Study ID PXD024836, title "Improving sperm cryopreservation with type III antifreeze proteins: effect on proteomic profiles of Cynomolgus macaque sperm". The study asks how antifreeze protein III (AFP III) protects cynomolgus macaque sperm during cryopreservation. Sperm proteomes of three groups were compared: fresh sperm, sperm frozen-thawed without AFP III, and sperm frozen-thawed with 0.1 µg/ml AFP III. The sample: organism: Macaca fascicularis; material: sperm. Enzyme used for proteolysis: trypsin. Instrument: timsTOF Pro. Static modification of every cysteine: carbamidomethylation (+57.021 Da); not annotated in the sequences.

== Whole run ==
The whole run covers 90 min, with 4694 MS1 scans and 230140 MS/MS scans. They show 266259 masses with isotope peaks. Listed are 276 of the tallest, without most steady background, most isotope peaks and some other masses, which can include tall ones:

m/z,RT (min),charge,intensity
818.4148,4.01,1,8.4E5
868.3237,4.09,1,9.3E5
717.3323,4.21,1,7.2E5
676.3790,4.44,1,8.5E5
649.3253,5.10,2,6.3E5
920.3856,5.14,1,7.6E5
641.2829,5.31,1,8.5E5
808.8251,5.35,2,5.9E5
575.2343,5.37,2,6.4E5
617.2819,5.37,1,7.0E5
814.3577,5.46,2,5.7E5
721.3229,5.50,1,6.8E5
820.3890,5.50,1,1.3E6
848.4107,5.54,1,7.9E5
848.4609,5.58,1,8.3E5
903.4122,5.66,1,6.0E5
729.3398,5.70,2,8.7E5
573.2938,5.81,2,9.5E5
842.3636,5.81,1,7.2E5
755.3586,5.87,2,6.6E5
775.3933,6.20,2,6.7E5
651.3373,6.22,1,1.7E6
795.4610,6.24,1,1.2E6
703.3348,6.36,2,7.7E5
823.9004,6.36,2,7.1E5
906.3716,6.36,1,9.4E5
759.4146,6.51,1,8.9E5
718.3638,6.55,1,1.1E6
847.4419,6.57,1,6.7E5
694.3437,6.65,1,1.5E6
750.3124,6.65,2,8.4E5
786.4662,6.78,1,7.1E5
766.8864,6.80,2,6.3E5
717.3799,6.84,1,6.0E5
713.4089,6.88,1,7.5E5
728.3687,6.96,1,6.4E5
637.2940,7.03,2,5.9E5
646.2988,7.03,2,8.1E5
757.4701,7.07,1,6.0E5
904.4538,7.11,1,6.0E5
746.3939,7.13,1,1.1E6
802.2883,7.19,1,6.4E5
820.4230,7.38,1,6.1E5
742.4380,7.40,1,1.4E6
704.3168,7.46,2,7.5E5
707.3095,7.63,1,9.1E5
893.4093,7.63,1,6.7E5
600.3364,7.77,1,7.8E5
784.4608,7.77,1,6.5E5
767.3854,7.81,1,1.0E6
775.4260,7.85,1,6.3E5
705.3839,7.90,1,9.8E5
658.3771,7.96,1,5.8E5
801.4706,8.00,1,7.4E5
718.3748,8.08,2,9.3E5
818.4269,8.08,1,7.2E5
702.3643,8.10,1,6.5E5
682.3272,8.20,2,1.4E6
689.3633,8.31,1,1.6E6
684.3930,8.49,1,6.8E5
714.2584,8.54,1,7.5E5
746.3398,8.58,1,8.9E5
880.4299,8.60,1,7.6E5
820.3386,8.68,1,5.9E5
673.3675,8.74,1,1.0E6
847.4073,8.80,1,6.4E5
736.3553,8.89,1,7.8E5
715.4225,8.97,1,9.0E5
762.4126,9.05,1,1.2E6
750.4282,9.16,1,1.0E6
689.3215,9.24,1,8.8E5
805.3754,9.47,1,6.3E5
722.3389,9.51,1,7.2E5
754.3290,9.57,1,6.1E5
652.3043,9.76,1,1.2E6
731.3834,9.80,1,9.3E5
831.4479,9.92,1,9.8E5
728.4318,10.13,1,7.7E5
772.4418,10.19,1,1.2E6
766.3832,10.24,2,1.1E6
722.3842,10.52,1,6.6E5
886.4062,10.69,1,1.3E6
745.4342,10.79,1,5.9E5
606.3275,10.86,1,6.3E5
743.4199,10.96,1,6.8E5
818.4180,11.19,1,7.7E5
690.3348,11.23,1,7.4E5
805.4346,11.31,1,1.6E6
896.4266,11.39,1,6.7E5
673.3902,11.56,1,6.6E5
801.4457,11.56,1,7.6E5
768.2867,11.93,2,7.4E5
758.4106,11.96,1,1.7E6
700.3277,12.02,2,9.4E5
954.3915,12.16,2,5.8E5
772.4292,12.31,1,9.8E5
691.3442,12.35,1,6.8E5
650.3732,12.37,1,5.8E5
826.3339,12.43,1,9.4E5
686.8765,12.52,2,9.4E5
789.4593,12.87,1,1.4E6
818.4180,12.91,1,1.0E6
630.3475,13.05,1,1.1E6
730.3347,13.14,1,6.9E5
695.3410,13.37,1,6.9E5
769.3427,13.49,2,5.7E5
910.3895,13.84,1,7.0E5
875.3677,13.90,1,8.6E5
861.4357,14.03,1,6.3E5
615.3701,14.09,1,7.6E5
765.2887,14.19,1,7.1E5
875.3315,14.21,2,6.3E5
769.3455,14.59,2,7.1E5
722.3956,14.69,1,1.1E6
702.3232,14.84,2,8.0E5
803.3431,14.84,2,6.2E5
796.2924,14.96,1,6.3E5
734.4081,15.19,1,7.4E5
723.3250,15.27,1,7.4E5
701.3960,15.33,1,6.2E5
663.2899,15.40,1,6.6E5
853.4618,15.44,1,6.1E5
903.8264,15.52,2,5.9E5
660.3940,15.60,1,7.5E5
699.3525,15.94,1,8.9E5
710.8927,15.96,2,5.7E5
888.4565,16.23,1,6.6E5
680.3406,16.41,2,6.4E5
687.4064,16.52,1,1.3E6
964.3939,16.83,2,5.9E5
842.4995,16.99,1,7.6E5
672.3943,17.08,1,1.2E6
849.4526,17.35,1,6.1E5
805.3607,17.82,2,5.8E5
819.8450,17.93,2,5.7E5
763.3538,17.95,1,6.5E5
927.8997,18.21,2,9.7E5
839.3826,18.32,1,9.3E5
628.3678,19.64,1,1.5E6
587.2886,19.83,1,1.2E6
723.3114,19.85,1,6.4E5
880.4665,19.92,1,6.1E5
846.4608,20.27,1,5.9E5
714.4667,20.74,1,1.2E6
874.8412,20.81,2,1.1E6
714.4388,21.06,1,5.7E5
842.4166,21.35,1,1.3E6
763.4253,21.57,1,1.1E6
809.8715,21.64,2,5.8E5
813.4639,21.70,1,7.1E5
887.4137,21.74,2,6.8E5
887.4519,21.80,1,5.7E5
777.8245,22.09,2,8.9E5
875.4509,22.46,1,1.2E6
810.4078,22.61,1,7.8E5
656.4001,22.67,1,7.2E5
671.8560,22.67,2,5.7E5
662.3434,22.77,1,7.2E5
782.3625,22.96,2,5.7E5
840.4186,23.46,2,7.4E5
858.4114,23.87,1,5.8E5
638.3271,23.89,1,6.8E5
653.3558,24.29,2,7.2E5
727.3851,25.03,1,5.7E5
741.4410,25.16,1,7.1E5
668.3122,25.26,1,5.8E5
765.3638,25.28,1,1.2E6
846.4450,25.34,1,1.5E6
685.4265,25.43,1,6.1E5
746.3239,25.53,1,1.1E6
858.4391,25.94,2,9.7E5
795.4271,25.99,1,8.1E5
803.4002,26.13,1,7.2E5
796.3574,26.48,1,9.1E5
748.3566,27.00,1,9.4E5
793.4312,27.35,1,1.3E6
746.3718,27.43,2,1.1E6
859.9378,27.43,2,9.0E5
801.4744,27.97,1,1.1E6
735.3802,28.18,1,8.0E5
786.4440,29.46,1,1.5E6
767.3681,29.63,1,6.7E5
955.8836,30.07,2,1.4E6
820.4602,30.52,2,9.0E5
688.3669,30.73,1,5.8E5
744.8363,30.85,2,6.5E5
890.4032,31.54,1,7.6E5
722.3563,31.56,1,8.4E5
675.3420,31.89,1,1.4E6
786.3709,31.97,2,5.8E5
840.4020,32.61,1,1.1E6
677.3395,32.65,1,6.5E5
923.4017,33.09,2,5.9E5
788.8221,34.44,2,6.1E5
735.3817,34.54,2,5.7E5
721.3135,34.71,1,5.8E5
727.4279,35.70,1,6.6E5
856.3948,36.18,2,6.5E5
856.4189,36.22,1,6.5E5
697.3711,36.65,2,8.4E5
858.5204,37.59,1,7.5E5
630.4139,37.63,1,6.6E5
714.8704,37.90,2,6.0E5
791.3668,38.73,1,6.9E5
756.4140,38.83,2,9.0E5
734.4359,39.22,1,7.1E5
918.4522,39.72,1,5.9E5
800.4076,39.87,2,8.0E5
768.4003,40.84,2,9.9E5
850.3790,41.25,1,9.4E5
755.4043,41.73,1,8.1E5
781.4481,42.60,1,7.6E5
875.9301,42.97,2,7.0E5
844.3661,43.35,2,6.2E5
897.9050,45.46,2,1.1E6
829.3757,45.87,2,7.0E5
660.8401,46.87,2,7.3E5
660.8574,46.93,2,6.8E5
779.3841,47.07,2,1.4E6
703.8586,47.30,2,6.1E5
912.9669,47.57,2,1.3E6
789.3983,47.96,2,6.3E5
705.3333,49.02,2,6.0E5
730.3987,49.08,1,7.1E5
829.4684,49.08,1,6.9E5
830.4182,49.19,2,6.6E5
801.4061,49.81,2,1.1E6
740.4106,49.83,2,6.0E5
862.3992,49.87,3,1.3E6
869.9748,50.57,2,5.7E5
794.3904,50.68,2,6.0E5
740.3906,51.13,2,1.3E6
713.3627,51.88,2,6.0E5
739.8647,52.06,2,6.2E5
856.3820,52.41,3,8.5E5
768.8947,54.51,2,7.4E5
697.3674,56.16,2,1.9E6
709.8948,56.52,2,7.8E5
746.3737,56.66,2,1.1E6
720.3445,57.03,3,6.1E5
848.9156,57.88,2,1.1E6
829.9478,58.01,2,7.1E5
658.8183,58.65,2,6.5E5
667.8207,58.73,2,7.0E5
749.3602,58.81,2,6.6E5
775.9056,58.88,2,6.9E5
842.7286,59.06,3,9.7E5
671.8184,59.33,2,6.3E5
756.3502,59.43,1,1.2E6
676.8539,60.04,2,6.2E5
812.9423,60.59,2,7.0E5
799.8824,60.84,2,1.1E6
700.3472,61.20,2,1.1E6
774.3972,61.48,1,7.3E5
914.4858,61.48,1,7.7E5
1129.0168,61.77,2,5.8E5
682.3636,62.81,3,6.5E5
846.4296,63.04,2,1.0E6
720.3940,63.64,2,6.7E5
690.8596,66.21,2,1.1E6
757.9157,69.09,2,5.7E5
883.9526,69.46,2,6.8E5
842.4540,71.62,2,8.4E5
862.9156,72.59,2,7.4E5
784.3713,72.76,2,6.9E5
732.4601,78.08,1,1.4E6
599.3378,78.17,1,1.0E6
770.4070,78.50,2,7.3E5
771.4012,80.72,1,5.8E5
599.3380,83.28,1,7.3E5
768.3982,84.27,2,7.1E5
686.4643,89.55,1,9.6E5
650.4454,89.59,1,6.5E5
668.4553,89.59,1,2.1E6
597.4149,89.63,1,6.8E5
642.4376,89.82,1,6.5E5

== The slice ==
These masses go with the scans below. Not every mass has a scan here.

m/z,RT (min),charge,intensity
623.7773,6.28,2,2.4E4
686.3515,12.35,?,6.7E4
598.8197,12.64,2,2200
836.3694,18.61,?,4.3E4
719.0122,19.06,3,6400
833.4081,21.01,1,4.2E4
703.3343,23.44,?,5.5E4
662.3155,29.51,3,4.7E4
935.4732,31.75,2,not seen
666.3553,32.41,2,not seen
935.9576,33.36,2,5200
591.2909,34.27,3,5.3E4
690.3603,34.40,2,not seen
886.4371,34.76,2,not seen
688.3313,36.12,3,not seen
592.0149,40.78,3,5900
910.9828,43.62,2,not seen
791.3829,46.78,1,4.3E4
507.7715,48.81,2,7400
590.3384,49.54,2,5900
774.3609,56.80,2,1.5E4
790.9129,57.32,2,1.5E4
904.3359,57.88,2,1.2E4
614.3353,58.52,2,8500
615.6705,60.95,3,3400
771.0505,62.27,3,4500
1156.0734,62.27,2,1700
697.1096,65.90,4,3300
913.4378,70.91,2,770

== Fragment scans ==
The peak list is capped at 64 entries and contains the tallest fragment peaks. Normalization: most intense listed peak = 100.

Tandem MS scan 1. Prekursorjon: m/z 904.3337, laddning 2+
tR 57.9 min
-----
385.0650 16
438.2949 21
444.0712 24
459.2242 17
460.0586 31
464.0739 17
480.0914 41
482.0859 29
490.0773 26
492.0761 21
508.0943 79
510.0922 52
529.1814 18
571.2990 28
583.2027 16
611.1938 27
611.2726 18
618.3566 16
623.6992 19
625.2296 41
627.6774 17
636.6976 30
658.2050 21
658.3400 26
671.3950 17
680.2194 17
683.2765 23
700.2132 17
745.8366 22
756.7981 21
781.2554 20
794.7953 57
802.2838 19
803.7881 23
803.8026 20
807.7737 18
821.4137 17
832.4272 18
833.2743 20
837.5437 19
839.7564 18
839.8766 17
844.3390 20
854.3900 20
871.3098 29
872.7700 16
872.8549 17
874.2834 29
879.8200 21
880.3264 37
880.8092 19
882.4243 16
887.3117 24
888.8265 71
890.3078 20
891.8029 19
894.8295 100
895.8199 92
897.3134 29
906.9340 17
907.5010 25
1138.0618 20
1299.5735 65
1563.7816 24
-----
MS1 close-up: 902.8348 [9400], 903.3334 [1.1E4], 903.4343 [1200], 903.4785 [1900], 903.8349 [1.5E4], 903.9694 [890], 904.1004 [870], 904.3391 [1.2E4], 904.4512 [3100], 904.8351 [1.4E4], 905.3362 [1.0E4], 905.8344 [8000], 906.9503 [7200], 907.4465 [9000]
Fragment ions: no ion series assigned
Plausible peptides: no peptide assigned

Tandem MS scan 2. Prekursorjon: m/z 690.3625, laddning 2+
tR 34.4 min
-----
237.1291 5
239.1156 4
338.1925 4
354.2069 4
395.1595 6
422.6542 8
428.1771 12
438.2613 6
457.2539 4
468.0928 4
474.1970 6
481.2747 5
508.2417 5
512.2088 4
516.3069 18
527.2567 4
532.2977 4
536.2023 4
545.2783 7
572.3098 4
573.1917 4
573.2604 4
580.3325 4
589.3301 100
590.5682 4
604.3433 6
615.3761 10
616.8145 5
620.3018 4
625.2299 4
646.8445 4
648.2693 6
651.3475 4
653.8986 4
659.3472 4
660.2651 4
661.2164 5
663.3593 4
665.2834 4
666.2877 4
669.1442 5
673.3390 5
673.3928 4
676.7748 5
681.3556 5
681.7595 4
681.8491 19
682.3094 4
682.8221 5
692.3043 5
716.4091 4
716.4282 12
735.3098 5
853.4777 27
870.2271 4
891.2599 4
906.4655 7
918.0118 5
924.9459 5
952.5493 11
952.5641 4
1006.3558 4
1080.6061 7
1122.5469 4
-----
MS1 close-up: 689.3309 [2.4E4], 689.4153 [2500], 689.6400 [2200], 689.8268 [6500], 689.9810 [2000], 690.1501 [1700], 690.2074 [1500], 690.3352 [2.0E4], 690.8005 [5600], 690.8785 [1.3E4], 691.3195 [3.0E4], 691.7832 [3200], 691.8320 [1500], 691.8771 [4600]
Fragment ions:
- y4+, 516.3069
- y5+, 615.3761
- y6+, 716.4282
- y7+, 853.4777
- y8+, 952.5641
- y9+, 1080.6061
- y10++, 589.3301
- y11++, 646.8445
- b4+, 428.1771
- y9-NH3++, 532.2977
- y10-H2O++, 580.3325
- precursor-H2O++, 681.3556
- precursor-NH3++, 681.8491
Plausible peptides: {"SDPQVHTVLVER": "99%"}

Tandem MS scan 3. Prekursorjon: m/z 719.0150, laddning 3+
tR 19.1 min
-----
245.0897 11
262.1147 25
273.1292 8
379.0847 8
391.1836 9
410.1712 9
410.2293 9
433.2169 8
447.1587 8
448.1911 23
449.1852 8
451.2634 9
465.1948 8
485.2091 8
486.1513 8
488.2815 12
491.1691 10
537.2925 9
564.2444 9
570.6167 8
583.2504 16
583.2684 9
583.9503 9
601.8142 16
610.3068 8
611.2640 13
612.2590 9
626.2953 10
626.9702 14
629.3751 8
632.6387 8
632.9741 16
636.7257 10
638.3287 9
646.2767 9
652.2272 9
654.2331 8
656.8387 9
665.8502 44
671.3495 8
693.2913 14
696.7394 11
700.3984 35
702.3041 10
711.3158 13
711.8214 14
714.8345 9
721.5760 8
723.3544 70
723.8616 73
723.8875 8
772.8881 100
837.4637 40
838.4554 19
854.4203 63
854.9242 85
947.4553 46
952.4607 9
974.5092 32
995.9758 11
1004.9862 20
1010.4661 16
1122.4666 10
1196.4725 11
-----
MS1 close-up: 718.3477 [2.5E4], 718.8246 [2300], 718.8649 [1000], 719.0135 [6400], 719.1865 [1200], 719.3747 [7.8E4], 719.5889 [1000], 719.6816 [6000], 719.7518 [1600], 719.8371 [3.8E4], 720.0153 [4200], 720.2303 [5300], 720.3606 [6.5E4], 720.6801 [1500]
Fragment ions:
- y6+, 700.3984
- y7+, 837.4637
- y8+, 974.5092
- y9++, 537.2925
- y10++, 601.8142
- y12++, 665.8502
- y13++, 723.3544
- y14++, 772.8881
- y15++, 854.4203
- y16++, 947.4553
- b2+, 262.1147
- b3+, 448.1911
- y7-H2O++, 410.2293
- y12-H2O++, 656.8387
- y13-NH3++, 714.8345
- y17-NH3++, 995.9758
- b2-NH3+, 245.0897
- b5-NH3+, 693.2913
- y13++ isotope, 723.8616
- y15++ isotope, 854.9242
Plausible peptides: {"FNWYVN[+0.9840]GAEVHHAQTKPR": "99%"}

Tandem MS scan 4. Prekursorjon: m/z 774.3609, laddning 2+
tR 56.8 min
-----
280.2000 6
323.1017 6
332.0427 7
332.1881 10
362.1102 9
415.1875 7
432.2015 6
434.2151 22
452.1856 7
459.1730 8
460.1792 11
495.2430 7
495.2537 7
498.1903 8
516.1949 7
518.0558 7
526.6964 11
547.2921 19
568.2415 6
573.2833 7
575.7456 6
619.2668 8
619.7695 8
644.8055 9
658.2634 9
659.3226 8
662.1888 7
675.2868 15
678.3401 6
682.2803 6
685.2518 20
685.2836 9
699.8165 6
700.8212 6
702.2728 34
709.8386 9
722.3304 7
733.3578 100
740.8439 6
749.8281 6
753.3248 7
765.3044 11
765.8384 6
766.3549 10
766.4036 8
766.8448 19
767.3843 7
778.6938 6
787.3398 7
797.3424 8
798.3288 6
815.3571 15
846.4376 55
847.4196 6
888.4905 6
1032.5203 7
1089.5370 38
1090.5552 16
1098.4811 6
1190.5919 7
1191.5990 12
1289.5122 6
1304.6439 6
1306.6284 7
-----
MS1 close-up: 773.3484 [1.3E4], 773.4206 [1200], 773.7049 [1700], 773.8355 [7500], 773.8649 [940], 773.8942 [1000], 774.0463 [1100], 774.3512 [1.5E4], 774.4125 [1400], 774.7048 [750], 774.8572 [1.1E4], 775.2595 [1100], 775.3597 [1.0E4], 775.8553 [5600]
Fragment ions:
- y4+, 434.2151
- y5+, 547.2921
- y7+, 733.3578
- y8+, 846.4376
- y9+, 1032.5203
- y10+, 1089.5370
- y11+, 1190.5919
- y12+, 1304.6439
- b4+, 459.1730
- b5+, 516.1949
- b6+, 702.2728
- b7+, 815.3571
- y6-NH3+, 659.3226
- b5-H2O+, 498.1903
- b6-NH3+, 685.2518
- b7-H2O+, 797.3424
- b7-NH3+, 798.3288
- precursor-NH3++, 765.8384
Plausible peptides: {"DQNTGWIGELGAMR": "99%"}

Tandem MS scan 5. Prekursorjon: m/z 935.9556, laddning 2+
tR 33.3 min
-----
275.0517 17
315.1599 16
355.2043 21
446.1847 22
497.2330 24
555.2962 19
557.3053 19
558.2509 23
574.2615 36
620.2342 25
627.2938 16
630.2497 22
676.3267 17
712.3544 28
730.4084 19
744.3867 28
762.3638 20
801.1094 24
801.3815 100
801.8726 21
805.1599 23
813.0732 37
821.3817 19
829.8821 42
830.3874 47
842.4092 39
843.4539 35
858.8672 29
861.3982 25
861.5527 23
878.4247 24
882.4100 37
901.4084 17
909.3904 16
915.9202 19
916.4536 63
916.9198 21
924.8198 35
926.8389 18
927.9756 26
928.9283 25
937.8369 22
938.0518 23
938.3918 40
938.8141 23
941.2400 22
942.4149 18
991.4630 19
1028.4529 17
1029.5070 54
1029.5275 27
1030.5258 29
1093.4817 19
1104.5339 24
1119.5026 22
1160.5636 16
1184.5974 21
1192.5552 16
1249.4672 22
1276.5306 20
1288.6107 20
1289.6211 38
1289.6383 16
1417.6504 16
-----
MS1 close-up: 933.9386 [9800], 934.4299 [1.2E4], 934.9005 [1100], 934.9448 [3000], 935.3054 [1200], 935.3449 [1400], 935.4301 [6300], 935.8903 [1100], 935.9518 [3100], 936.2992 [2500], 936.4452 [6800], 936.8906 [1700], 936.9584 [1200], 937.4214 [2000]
Fragment ions:
- y8+, 744.3867
- y9+, 843.4539
- y11+, 1029.5275
- y12+, 1160.5636
- y13+, 1288.6107
- y14+, 1417.6504
- y16++, 801.3815
- y17++, 829.8821
- b8+, 842.4092
- b10+, 1028.4529
- y17-NH3++, 821.3817
- internal PSEQMG, 630.2497
- y17++ isotope, 830.3874
- y11+ isotope, 1030.5258
Plausible peptides: {"VLGPSEQMGQ[+0.9840]VTSGPAVGR": "85%"}

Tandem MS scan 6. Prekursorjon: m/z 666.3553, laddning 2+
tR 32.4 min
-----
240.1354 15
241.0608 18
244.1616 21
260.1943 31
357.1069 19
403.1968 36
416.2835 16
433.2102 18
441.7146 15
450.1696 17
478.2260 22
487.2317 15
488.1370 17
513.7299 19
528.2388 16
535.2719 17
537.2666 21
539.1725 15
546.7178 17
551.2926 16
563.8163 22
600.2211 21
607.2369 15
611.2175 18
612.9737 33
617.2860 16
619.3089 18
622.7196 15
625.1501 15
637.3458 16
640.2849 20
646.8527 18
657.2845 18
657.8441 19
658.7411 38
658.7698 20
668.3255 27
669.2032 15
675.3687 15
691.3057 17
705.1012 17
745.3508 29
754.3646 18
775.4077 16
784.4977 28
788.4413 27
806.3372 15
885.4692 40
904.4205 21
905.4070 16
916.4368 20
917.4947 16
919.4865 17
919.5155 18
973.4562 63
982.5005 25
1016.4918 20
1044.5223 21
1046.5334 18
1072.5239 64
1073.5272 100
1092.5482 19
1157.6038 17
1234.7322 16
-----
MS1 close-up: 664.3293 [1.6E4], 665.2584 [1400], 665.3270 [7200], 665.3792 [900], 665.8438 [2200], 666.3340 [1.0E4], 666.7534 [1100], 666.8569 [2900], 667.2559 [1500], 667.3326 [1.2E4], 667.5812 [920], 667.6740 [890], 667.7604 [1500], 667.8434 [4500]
Fragment ions: no ion series assigned
Plausible peptides: no reliable match

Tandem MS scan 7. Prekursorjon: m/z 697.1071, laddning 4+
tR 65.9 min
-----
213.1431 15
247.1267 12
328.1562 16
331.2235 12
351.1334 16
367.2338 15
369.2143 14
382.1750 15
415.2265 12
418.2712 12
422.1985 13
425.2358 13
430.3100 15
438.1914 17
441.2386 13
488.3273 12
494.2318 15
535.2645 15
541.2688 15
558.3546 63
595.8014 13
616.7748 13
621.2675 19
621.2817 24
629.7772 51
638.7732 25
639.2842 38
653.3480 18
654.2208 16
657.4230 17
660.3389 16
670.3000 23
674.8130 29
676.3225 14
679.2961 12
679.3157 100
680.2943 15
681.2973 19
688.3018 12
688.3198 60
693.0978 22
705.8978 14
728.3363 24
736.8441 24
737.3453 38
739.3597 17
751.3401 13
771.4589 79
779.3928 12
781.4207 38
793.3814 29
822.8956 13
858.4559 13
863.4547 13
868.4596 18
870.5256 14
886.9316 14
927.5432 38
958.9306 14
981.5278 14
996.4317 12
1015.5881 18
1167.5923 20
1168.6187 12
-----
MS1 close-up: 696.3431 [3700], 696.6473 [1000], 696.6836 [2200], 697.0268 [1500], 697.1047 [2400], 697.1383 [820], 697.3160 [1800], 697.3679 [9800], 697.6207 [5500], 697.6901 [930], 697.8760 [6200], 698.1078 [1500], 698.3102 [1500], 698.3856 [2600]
Fragment ions:
- y6+, 558.3546
- y7+, 657.4230
- y8+, 771.4589
- y9+, 870.5256
- y10+, 927.5432
- y14++, 705.8978
- b9++, 494.2318
- b12++, 638.7732
- b13++, 688.3198
- b14++, 736.8441
- b15++, 793.3814
- b12-H2O++, 629.7772
- b13-H2O++, 679.3157
- internal PLWSG, 541.2688
- b14++ isotope, 737.3453
Plausible peptides: {"HGWIIGEHGDSSVPLWSGVNVAGVALK": "90%"}

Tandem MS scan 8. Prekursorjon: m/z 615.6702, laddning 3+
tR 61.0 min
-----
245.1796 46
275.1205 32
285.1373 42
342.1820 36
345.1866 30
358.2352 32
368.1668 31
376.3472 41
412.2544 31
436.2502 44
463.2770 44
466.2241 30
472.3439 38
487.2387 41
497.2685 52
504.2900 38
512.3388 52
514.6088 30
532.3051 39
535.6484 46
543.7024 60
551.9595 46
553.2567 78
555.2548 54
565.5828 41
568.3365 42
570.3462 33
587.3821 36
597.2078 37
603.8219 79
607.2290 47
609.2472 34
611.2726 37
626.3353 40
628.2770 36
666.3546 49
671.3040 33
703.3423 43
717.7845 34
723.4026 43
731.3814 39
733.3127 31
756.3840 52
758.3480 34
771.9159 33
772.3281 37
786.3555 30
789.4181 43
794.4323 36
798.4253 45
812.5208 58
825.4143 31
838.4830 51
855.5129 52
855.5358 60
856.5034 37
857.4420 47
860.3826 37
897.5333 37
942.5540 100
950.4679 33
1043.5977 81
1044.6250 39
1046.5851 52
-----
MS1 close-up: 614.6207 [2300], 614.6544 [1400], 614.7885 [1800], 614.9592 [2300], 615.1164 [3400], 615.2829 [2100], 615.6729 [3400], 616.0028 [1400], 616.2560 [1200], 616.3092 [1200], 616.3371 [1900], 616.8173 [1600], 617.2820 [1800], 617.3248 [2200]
Fragment ions:
- y4+, 472.3439
- y5+, 587.3821
- y7+, 855.5358
- y8+, 942.5540
- y9+, 1043.5977
- y5-NH3+, 570.3462
- y7-NH3+, 838.4830
- y8-NH3++, 463.2770
- y16-H2O++, 857.4420
Plausible peptides: {"LTGSLSGWTSPK[+43.0058]DVILK": "40%"}

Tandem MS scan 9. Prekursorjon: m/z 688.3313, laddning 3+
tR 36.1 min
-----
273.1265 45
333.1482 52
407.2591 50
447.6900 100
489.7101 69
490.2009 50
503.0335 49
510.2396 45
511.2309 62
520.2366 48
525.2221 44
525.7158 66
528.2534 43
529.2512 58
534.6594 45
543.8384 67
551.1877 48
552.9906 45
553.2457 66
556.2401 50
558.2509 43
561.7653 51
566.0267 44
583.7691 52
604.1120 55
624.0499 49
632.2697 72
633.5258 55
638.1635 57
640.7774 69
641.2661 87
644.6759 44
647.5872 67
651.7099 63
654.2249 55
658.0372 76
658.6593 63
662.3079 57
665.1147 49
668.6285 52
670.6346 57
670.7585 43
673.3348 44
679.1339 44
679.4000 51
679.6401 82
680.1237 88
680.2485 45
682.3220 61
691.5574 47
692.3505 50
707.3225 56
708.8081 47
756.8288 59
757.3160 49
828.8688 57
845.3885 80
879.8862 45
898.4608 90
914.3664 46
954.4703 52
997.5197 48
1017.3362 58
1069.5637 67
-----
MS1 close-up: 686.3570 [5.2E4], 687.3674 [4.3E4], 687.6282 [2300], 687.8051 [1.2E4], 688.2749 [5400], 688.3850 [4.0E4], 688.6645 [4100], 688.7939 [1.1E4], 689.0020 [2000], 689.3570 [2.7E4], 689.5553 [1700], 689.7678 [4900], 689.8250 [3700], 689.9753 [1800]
Fragment ions:
- y3+, 407.2591
- y7+, 898.4608
- y8+, 997.5197
- b4+, 528.2534
- b7++, 447.6900
- b11++, 640.7774
- b14++, 828.8688
- b4-H2O+, 510.2396
- b9-NH3++, 525.2221
- b11-NH3++, 632.2697
- a2+, 273.1265
- precursor-H2O+++, 682.3220
Plausible peptides: {"HYNIHNDTAVDYNVFLK": "90%"}

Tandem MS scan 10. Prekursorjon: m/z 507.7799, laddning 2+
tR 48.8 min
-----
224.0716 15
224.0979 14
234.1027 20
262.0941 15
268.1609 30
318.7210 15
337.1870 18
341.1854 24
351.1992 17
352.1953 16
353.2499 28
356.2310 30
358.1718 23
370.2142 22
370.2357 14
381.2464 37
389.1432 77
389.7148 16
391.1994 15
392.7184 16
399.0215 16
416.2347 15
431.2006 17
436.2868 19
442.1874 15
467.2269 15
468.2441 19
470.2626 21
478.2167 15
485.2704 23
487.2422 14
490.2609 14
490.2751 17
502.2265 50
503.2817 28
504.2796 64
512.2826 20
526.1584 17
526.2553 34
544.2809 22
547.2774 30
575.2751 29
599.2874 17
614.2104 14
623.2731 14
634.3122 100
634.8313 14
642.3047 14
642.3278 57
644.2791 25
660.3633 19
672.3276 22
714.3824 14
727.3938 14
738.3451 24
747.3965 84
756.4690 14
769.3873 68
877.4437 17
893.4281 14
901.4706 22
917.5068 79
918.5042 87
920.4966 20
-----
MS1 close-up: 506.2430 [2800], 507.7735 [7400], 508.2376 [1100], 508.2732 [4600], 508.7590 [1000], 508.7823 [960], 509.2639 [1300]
Fragment ions:
- y4+, 503.2817
- y5+, 634.3122
- y6+, 747.3965
- y8+, 917.5068
- b3+, 268.1609
- b4+, 381.2464
- b5+, 512.2826
- b7+, 769.3873
- y4-H2O+, 485.2704
- a4+, 353.2499
- internal MEQ, 389.1432
- internal IMEQ, 502.2265
- y8+ isotope, 918.5042
Plausible peptides: {"PGLIMEQVK": "98%"}

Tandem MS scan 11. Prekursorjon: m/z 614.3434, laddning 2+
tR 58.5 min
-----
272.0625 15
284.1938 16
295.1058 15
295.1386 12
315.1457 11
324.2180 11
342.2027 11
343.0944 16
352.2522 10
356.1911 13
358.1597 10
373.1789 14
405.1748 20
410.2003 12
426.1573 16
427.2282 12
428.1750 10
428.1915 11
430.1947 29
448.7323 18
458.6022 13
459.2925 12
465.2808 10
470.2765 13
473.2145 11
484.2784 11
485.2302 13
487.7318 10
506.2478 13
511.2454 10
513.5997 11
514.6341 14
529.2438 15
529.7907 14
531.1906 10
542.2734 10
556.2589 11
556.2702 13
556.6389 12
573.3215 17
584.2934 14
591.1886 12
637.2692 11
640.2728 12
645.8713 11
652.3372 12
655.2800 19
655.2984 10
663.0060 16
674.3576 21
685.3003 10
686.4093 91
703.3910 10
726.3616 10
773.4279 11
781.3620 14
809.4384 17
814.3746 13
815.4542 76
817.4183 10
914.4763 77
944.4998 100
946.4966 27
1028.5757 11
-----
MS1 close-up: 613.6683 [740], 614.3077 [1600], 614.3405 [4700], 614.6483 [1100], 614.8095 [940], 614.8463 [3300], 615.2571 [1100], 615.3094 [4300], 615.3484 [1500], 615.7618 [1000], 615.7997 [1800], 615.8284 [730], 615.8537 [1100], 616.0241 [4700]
Fragment ions:
- y4+, 459.2925
- y5+, 573.3215
- y6+, 686.4093
- y7+, 815.4542
- y8+, 944.4998
- b3+, 284.1938
- b5+, 542.2734
- internal LNQ, 356.1911
- internal LNQA, 427.2282
- internal ELNQ, 485.2302
Plausible peptides: {"GLIEELNQALK": "65%"}

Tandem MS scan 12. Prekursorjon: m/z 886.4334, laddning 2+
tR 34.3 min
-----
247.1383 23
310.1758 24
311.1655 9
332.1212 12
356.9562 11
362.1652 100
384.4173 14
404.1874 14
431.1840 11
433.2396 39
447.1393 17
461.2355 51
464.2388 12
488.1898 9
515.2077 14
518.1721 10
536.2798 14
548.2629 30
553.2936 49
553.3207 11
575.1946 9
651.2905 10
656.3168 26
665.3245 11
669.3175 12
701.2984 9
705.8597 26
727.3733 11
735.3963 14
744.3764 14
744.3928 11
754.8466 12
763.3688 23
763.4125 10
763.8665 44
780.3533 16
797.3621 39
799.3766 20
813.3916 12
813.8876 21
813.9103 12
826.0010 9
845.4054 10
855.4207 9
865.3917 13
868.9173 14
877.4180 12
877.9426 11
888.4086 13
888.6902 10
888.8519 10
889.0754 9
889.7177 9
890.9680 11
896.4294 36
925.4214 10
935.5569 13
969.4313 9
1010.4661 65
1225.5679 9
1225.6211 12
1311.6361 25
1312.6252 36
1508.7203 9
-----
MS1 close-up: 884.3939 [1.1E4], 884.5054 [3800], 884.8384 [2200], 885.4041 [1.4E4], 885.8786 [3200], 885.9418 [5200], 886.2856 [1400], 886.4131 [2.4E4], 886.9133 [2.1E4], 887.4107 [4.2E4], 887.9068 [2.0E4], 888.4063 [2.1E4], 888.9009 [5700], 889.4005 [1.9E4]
Fragment ions:
- y2+, 310.1758
- y4+, 553.2936
- y6+, 797.3621
- y7+, 896.4294
- y8+, 1010.4661
- y11+, 1311.6361
- y11++, 656.3168
- y12++, 705.8597
- y13++, 763.3688
- b2+, 247.1383
- b3+, 362.1652
- b4+, 461.2355
- b5+, 548.2629
- b14++, 813.3916
- y4-NH3+, 536.2798
- y5-NH3+, 651.2905
- y6-NH3+, 780.3533
- y13-NH3+, 1508.7203
- y13-NH3++, 754.8466
- b7-H2O+, 744.3928
- b12-H2O++, 665.3245
- a4+, 433.2396
- precursor-H2O++, 877.4180
- precursor-NH3++, 877.9426
- b14++ isotope, 813.8876
Plausible peptides: {"FVDVSTLNVEDKDYK": "99%"}

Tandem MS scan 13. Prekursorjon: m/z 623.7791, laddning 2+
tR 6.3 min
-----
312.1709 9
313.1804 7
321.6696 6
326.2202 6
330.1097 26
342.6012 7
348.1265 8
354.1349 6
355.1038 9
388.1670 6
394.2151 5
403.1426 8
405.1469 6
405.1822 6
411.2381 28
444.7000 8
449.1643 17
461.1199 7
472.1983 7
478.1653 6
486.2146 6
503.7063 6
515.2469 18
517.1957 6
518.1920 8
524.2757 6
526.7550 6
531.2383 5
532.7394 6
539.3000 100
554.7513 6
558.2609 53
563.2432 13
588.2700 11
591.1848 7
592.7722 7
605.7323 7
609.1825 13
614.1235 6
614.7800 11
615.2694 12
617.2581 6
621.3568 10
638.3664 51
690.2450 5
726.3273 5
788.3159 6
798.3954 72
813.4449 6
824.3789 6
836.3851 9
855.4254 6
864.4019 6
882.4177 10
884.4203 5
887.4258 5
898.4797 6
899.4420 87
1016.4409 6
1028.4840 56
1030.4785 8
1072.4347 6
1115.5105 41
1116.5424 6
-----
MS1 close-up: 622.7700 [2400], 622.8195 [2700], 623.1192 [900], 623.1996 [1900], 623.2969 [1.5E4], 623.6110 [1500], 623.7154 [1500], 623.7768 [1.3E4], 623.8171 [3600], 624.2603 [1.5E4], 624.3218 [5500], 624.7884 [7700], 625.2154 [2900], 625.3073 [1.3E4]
Fragment ions:
- y2+, 312.1709
- y3+, 411.2381
- y4+, 539.3000
- y5+, 638.3664
- y6+, 798.3954
- y7+, 899.4420
- y8+, 1028.4840
- y9+, 1115.5105
- y9++, 558.2609
- b4+, 449.1643
- b9+, 1072.4347
- y3-NH3+, 394.2151
- y7-NH3+, 882.4177
- b3-H2O+, 330.1097
- b5-H2O+, 591.1848
- b6-H2O+, 690.2450
- precursor-H2O++, 614.7800
- precursor-NH3++, 615.2694
Plausible peptides: {"MSETCVQVHR": "99%"}

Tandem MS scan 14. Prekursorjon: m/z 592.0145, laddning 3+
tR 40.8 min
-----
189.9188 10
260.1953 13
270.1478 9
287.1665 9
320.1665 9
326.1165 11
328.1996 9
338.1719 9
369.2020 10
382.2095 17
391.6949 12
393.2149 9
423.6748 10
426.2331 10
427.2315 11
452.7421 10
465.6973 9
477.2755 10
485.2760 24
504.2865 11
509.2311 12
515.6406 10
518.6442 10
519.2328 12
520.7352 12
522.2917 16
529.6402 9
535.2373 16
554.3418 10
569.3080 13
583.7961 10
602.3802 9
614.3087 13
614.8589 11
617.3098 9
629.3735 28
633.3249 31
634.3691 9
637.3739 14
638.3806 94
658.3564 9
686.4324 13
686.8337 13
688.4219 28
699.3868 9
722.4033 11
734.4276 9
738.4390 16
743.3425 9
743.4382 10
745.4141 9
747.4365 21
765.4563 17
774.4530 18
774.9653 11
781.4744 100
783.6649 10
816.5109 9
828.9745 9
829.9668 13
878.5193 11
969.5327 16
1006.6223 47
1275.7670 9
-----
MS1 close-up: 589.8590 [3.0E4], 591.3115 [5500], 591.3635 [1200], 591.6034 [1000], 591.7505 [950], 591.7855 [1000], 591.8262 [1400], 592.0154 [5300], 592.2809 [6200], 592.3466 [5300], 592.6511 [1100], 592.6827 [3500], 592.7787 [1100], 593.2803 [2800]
Fragment ions:
- y2+, 260.1953
- y7+, 781.4744
- y9+, 1006.6223
- y10++, 554.3418
- y12+, 1275.7670
- y12++, 638.3806
- y14++, 738.4390
- y12-H2O++, 629.3735
- y15-NH3++, 765.4563
- y16-H2O++, 828.9745
- b4-H2O+, 382.2095
- internal PPVLD, 522.2917
Plausible peptides: {"VQATVPATPKPPVLDLK": "90%"}

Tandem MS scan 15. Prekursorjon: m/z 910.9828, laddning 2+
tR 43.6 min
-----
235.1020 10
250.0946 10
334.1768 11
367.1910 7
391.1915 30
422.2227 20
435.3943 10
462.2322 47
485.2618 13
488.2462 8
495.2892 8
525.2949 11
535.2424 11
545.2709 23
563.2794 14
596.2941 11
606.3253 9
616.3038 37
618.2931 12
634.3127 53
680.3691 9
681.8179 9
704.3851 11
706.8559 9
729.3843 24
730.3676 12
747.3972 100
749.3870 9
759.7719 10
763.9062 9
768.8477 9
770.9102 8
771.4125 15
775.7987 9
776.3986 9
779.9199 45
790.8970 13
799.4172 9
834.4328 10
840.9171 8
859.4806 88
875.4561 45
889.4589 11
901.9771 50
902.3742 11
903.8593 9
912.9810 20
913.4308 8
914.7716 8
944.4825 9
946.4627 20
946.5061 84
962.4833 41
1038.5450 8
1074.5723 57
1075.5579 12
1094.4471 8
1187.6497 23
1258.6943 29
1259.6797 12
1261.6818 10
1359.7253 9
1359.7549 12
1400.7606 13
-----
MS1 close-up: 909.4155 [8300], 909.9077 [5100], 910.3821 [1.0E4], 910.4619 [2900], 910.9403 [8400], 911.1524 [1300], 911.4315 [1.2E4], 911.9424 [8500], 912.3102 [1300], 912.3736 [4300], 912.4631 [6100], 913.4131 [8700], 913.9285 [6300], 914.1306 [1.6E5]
Fragment ions:
- y4+, 422.2227
- y8+, 859.4806
- y9+, 946.5061
- y10+, 1074.5723
- y11+, 1187.6497
- y12+, 1258.6943
- y13+, 1359.7549
- y13++, 680.3691
- y15++, 779.9199
- b3+, 391.1915
- b4+, 462.2322
- b5+, 563.2794
- b6+, 634.3127
- b7+, 747.3972
- b8+, 875.4561
- b9+, 962.4833
- y15-H2O++, 770.9102
- y15-NH3++, 771.4125
- b5-H2O+, 545.2709
- b6-H2O+, 616.3038
- b7-H2O+, 729.3843
- b7-NH3+, 730.3676
- b9-H2O+, 944.4825
- precursor-H2O++, 901.9771
- internal PLNLS, 525.2949
Plausible peptides: {"YVQATALQSPLNLSSTK": "99%"}

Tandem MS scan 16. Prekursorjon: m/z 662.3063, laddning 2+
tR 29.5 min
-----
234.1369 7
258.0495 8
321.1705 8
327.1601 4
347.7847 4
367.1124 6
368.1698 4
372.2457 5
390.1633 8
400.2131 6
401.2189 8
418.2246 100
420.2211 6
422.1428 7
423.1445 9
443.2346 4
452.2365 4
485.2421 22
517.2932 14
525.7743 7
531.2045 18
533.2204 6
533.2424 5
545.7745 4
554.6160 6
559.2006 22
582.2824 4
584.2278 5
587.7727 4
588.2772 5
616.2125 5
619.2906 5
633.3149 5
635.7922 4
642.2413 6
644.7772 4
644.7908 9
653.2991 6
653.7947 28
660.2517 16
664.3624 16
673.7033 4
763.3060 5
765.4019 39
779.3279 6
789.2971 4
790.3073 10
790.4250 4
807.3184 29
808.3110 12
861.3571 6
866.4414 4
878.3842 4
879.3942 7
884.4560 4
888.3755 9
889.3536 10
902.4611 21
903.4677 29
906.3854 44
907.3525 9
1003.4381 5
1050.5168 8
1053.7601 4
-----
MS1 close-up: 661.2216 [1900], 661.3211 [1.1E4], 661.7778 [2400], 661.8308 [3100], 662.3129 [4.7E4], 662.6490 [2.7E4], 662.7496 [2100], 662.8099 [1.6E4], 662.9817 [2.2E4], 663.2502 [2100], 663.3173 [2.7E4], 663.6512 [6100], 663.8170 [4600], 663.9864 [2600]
Fragment ions:
- y3+, 321.1705
- y4+, 418.2246
- y5+, 517.2932
- y6+, 664.3624
- y7+, 765.4019
- y8+, 902.4611
- y10++, 582.2824
- b3+, 422.1428
- b4+, 559.2006
- b5+, 660.2517
- b6+, 807.3184
- b7+, 906.3854
- b8+, 1003.4381
- y4-H2O+, 400.2131
- y8-H2O+, 884.4560
- b2-NH3+, 258.0495
- b5-H2O+, 642.2413
- b6-H2O+, 789.2971
- b7-H2O+, 888.3755
- b7-NH3+, 889.3536
- a4+, 531.2045
- a7+, 878.3842
- precursor-H2O++, 653.2991
- precursor-NH3++, 653.7947
- internal HTFV, 485.2421
- internal FHTF, 533.2424
Plausible peptides: {"CNFHTFVPSSK": "99%"}

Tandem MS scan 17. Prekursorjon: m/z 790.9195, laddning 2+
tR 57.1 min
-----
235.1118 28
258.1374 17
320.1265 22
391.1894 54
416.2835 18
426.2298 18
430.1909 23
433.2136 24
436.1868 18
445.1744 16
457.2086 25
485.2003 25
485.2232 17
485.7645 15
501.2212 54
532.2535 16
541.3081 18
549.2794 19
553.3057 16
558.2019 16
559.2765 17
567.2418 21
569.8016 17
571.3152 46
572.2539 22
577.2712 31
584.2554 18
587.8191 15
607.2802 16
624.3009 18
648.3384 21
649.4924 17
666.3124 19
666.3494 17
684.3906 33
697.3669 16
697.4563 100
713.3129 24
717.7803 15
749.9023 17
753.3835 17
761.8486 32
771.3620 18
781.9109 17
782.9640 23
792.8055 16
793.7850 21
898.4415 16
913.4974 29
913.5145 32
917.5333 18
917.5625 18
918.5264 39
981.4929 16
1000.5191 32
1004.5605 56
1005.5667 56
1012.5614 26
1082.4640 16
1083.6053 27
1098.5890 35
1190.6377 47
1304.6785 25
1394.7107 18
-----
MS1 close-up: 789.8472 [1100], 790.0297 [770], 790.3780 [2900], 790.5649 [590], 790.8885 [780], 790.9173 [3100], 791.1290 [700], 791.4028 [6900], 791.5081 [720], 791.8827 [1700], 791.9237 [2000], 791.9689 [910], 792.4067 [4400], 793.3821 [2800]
Fragment ions:
- y6+, 697.4563
- y8+, 917.5333
- y9+, 1004.5605
- y10+, 1190.6377
- y11+, 1304.6785
- b3+, 391.1894
- b4+, 577.2712
- y2-NH3+, 258.1374
- precursor-H2O++, 781.9109
- y9+ isotope, 1005.5667
Plausible peptides: {"IYNWSGYPLLVQK": "90%"}

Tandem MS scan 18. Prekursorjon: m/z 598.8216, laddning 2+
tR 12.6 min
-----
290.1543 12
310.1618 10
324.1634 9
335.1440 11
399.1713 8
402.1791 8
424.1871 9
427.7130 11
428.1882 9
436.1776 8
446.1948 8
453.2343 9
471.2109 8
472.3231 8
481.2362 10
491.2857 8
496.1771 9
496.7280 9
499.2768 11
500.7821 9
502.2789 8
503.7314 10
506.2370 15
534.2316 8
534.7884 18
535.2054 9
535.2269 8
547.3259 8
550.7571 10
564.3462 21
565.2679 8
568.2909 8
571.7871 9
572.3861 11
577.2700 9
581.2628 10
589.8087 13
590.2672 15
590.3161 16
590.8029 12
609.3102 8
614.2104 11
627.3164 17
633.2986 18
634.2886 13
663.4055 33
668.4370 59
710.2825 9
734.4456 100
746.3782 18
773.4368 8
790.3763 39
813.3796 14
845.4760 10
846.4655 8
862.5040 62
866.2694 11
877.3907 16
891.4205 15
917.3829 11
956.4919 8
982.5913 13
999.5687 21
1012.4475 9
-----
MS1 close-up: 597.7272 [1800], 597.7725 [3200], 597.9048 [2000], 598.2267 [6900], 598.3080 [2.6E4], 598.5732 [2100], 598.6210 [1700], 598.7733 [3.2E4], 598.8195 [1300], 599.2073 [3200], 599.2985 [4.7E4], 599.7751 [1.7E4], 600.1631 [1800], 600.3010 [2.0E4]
Fragment ions:
- y4+, 564.3462
- y5+, 663.4055
- y6+, 734.4456
- y7+, 862.5040
- y8+, 999.5687
- y9++, 534.7884
- b3+, 335.1440
- b5+, 534.2316
- b6+, 633.2986
- b7+, 746.3782
- y4-NH3+, 547.3259
- y7-NH3+, 845.4760
- b8-H2O+, 891.4205
- a5+, 506.2370
- precursor-H2O++, 589.8087
- precursor-NH3++, 590.3161
Plausible peptides: {"QS[-18.0106]HQAVLYLR": "90%"}

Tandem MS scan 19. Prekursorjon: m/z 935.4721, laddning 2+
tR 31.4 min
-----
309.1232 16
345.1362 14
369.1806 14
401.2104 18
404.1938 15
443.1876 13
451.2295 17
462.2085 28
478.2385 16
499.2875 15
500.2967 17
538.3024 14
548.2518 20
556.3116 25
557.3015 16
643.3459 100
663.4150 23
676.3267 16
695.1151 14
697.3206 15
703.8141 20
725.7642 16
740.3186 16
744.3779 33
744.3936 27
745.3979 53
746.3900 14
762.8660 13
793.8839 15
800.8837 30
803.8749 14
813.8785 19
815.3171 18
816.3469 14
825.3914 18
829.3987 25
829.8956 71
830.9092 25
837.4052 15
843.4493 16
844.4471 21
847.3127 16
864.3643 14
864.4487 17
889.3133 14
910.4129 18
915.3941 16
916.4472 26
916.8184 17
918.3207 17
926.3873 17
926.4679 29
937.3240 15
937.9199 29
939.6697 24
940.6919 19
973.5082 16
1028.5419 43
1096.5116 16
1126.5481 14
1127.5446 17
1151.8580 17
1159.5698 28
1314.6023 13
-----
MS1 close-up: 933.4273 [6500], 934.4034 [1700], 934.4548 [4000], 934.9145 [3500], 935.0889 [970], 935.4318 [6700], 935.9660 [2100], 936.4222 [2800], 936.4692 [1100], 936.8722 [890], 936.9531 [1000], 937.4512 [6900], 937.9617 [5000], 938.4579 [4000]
Relative to scan 5, this peptide measures about 0.97 Da lighter. Shared peaks include scan 5's y8+ and y9+. Shifted by that mass, divided by the ion's charge: scan 5's y11+ to 1028.5419, y16++ to 800.8837, y17++ to 829.3987.
Fragment ions:
- y5+, 499.2875
- y6+, 556.3116
- y7+, 643.3459
- y8+, 744.3936
- y9+, 843.4493
- y11+, 1028.5419
- y12+, 1159.5698
- y16++, 800.8837
- y17++, 829.3987
- b11+, 1126.5481
- precursor-H2O++, 926.4679
- internal SEQ, 345.1362
- b11+ isotope, 1127.5446
Plausible peptides: {"VLGPSEQMGQVTSGPAVGR": "90%"}

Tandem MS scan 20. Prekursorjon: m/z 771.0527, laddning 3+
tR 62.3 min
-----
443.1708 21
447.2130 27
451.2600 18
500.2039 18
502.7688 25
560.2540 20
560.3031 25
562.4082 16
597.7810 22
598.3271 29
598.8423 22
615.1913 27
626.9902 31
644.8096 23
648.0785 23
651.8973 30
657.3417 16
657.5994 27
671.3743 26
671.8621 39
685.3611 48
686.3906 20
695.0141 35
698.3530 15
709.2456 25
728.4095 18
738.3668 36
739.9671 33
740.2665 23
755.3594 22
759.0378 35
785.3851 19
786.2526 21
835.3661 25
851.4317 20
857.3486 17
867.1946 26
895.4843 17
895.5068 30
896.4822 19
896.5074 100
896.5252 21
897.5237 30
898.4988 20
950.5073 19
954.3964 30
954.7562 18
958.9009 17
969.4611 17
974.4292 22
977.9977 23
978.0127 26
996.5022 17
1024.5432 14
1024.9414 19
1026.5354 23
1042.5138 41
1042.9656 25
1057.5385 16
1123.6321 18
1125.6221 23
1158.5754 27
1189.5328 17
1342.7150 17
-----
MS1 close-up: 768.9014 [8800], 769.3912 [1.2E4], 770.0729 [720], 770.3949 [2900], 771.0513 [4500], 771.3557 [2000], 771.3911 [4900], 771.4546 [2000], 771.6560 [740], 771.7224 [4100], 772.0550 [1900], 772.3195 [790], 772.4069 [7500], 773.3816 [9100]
Fragment ions:
- y3+, 451.2600
- y5+, 685.3611
- y7+, 895.5068
- y8+, 1024.5432
- y9+, 1123.6321
- y11++, 671.3743
- y18+++, 695.0141
- b8+, 857.3486
Plausible peptides: {"VEEGPSEEIFAVEPLPHLYR": "90%"}

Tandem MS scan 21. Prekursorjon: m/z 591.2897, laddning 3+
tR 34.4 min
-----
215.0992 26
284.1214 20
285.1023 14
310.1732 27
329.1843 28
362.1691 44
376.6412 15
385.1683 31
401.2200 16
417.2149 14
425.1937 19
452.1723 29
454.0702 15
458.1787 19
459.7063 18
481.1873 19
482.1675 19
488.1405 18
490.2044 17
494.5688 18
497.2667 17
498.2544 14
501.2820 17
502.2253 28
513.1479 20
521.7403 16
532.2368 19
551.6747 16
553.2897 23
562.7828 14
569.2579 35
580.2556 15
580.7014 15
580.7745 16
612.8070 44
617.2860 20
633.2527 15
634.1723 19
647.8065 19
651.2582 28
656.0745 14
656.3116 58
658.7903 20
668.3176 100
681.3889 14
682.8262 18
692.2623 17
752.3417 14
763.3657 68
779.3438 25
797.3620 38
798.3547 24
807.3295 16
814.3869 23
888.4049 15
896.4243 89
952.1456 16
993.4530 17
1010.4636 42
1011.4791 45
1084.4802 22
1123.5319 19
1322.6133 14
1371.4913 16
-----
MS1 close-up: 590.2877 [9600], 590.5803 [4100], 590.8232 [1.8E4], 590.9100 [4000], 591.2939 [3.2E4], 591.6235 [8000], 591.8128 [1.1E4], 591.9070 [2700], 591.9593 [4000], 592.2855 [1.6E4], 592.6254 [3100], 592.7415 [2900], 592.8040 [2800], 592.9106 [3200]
The same neutral mass as scan 12, at another charge and at about the same time. The peaks in common include scan 12's b3+, y2+, y4+, y6+, y7+, y8+, y11++ and y13++.
Fragment ions:
- y2+, 310.1732
- y3+, 425.1937
- y4+, 553.2897
- y5+, 668.3176
- y6+, 797.3620
- y7+, 896.4243
- y8+, 1010.4636
- y9+, 1123.5319
- y10++, 612.8070
- y11++, 656.3116
- y13++, 763.3657
- b3+, 362.1691
- y6-H2O+, 779.3438
- y8-NH3+, 993.4530
- y11-NH3++, 647.8065
Plausible peptides: {"FVDVSTLNVEDKDYK": "99%"}

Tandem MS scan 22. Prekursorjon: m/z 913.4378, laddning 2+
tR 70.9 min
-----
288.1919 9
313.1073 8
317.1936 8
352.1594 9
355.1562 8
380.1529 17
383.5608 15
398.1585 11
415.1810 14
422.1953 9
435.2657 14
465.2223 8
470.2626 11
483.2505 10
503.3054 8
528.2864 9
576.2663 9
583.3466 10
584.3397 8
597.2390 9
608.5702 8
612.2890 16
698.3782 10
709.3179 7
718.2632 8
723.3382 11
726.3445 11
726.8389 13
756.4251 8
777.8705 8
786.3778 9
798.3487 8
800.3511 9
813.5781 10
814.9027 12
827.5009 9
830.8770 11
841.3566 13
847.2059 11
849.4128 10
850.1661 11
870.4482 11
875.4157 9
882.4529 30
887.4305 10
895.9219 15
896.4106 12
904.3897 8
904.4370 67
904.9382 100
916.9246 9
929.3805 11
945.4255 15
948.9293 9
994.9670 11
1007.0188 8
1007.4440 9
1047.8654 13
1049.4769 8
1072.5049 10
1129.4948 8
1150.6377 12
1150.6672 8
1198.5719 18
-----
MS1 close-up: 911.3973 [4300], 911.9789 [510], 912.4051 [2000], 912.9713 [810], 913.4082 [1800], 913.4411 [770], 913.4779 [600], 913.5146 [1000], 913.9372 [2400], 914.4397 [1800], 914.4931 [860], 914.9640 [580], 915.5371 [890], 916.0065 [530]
Fragment ions:
- y3+, 435.2657
- y6+, 882.4529
- y14++, 849.4128
- b5+, 528.2864
- b6-NH3+, 612.2890
- b7-H2O+, 726.3445
- b8-NH3+, 798.3487
- precursor-H2O++, 904.4370
- precursor-NH3++, 904.9382
Plausible peptides: {"QQGTLTDAEWNFFLR": "90%"}

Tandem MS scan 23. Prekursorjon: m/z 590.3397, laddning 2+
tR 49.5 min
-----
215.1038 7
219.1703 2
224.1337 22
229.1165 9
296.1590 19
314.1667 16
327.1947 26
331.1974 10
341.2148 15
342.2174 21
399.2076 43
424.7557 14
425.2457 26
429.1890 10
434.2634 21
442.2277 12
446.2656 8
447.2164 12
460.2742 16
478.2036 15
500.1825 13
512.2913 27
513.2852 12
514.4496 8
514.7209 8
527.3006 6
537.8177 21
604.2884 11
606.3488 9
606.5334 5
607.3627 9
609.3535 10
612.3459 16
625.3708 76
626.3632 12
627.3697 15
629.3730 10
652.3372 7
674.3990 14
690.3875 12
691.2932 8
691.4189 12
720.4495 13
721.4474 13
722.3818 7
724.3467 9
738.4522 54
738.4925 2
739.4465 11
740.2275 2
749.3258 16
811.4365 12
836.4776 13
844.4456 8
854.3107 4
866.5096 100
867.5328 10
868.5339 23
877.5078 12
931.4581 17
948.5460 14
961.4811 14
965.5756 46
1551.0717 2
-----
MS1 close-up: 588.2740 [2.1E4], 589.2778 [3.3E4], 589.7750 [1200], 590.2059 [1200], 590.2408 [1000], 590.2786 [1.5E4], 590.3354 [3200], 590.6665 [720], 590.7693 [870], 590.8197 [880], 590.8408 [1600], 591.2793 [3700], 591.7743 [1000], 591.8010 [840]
Fragment ions:
- y3+, 399.2076
- y4+, 512.2913
- y5+, 625.3708
- y6+, 738.4522
- y7+, 866.5096
- y8+, 965.5756
- b2+, 215.1038
- b3+, 314.1667
- b4+, 442.2277
- y5-H2O+, 607.3627
- y6-H2O+, 720.4495
- y7-H2O++, 424.7557
- y7-NH3++, 425.2457
- y8-NH3+, 948.5460
- b3-H2O+, 296.1590
- internal VQL, 341.2148
Plausible peptides: {"DVVQLLLSHR": "99%"}

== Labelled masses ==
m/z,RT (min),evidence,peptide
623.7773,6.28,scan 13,MSETCVQVHR
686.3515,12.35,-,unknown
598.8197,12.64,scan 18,QS[-18.0106]HQAVLYLR
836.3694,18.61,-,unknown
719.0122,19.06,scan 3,FNWYVN[+0.9840]GAEVHHAQTKPR
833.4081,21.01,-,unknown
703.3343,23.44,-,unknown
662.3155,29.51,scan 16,CNFHTFVPSSK
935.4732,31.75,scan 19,VLGPSEQMGQVTSGPAVGR
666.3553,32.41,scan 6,unknown
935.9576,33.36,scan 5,VLGPSEQMGQ[+0.9840]VTSGPAVGR
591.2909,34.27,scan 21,FVDVSTLNVEDKDYK
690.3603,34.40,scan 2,SDPQVHTVLVER
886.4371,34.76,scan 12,FVDVSTLNVEDKDYK
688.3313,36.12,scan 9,HYNIHNDTAVDYNVFLK
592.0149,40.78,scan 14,VQATVPATPKPPVLDLK
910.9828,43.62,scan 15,YVQATALQSPLNLSSTK
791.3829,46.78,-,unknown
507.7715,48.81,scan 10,PGLIMEQVK
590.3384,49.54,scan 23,DVVQLLLSHR
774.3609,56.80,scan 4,DQNTGWIGELGAMR
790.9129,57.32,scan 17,IYNWSGYPLLVQK
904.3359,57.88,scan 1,unknown
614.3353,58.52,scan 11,GLIEELNQALK (uncertain)
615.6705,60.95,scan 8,LTGSLSGWTSPK[+43.0058]DVILK (only a guess)
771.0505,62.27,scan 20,VEEGPSEEIFAVEPLPHLYR
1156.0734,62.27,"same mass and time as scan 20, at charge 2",VEEGPSEEIFAVEPLPHLYR
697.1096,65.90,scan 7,HGWIIGEHGDSSVPLWSGVNVAGVALK
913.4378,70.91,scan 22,QQGTLTDAEWNFFLR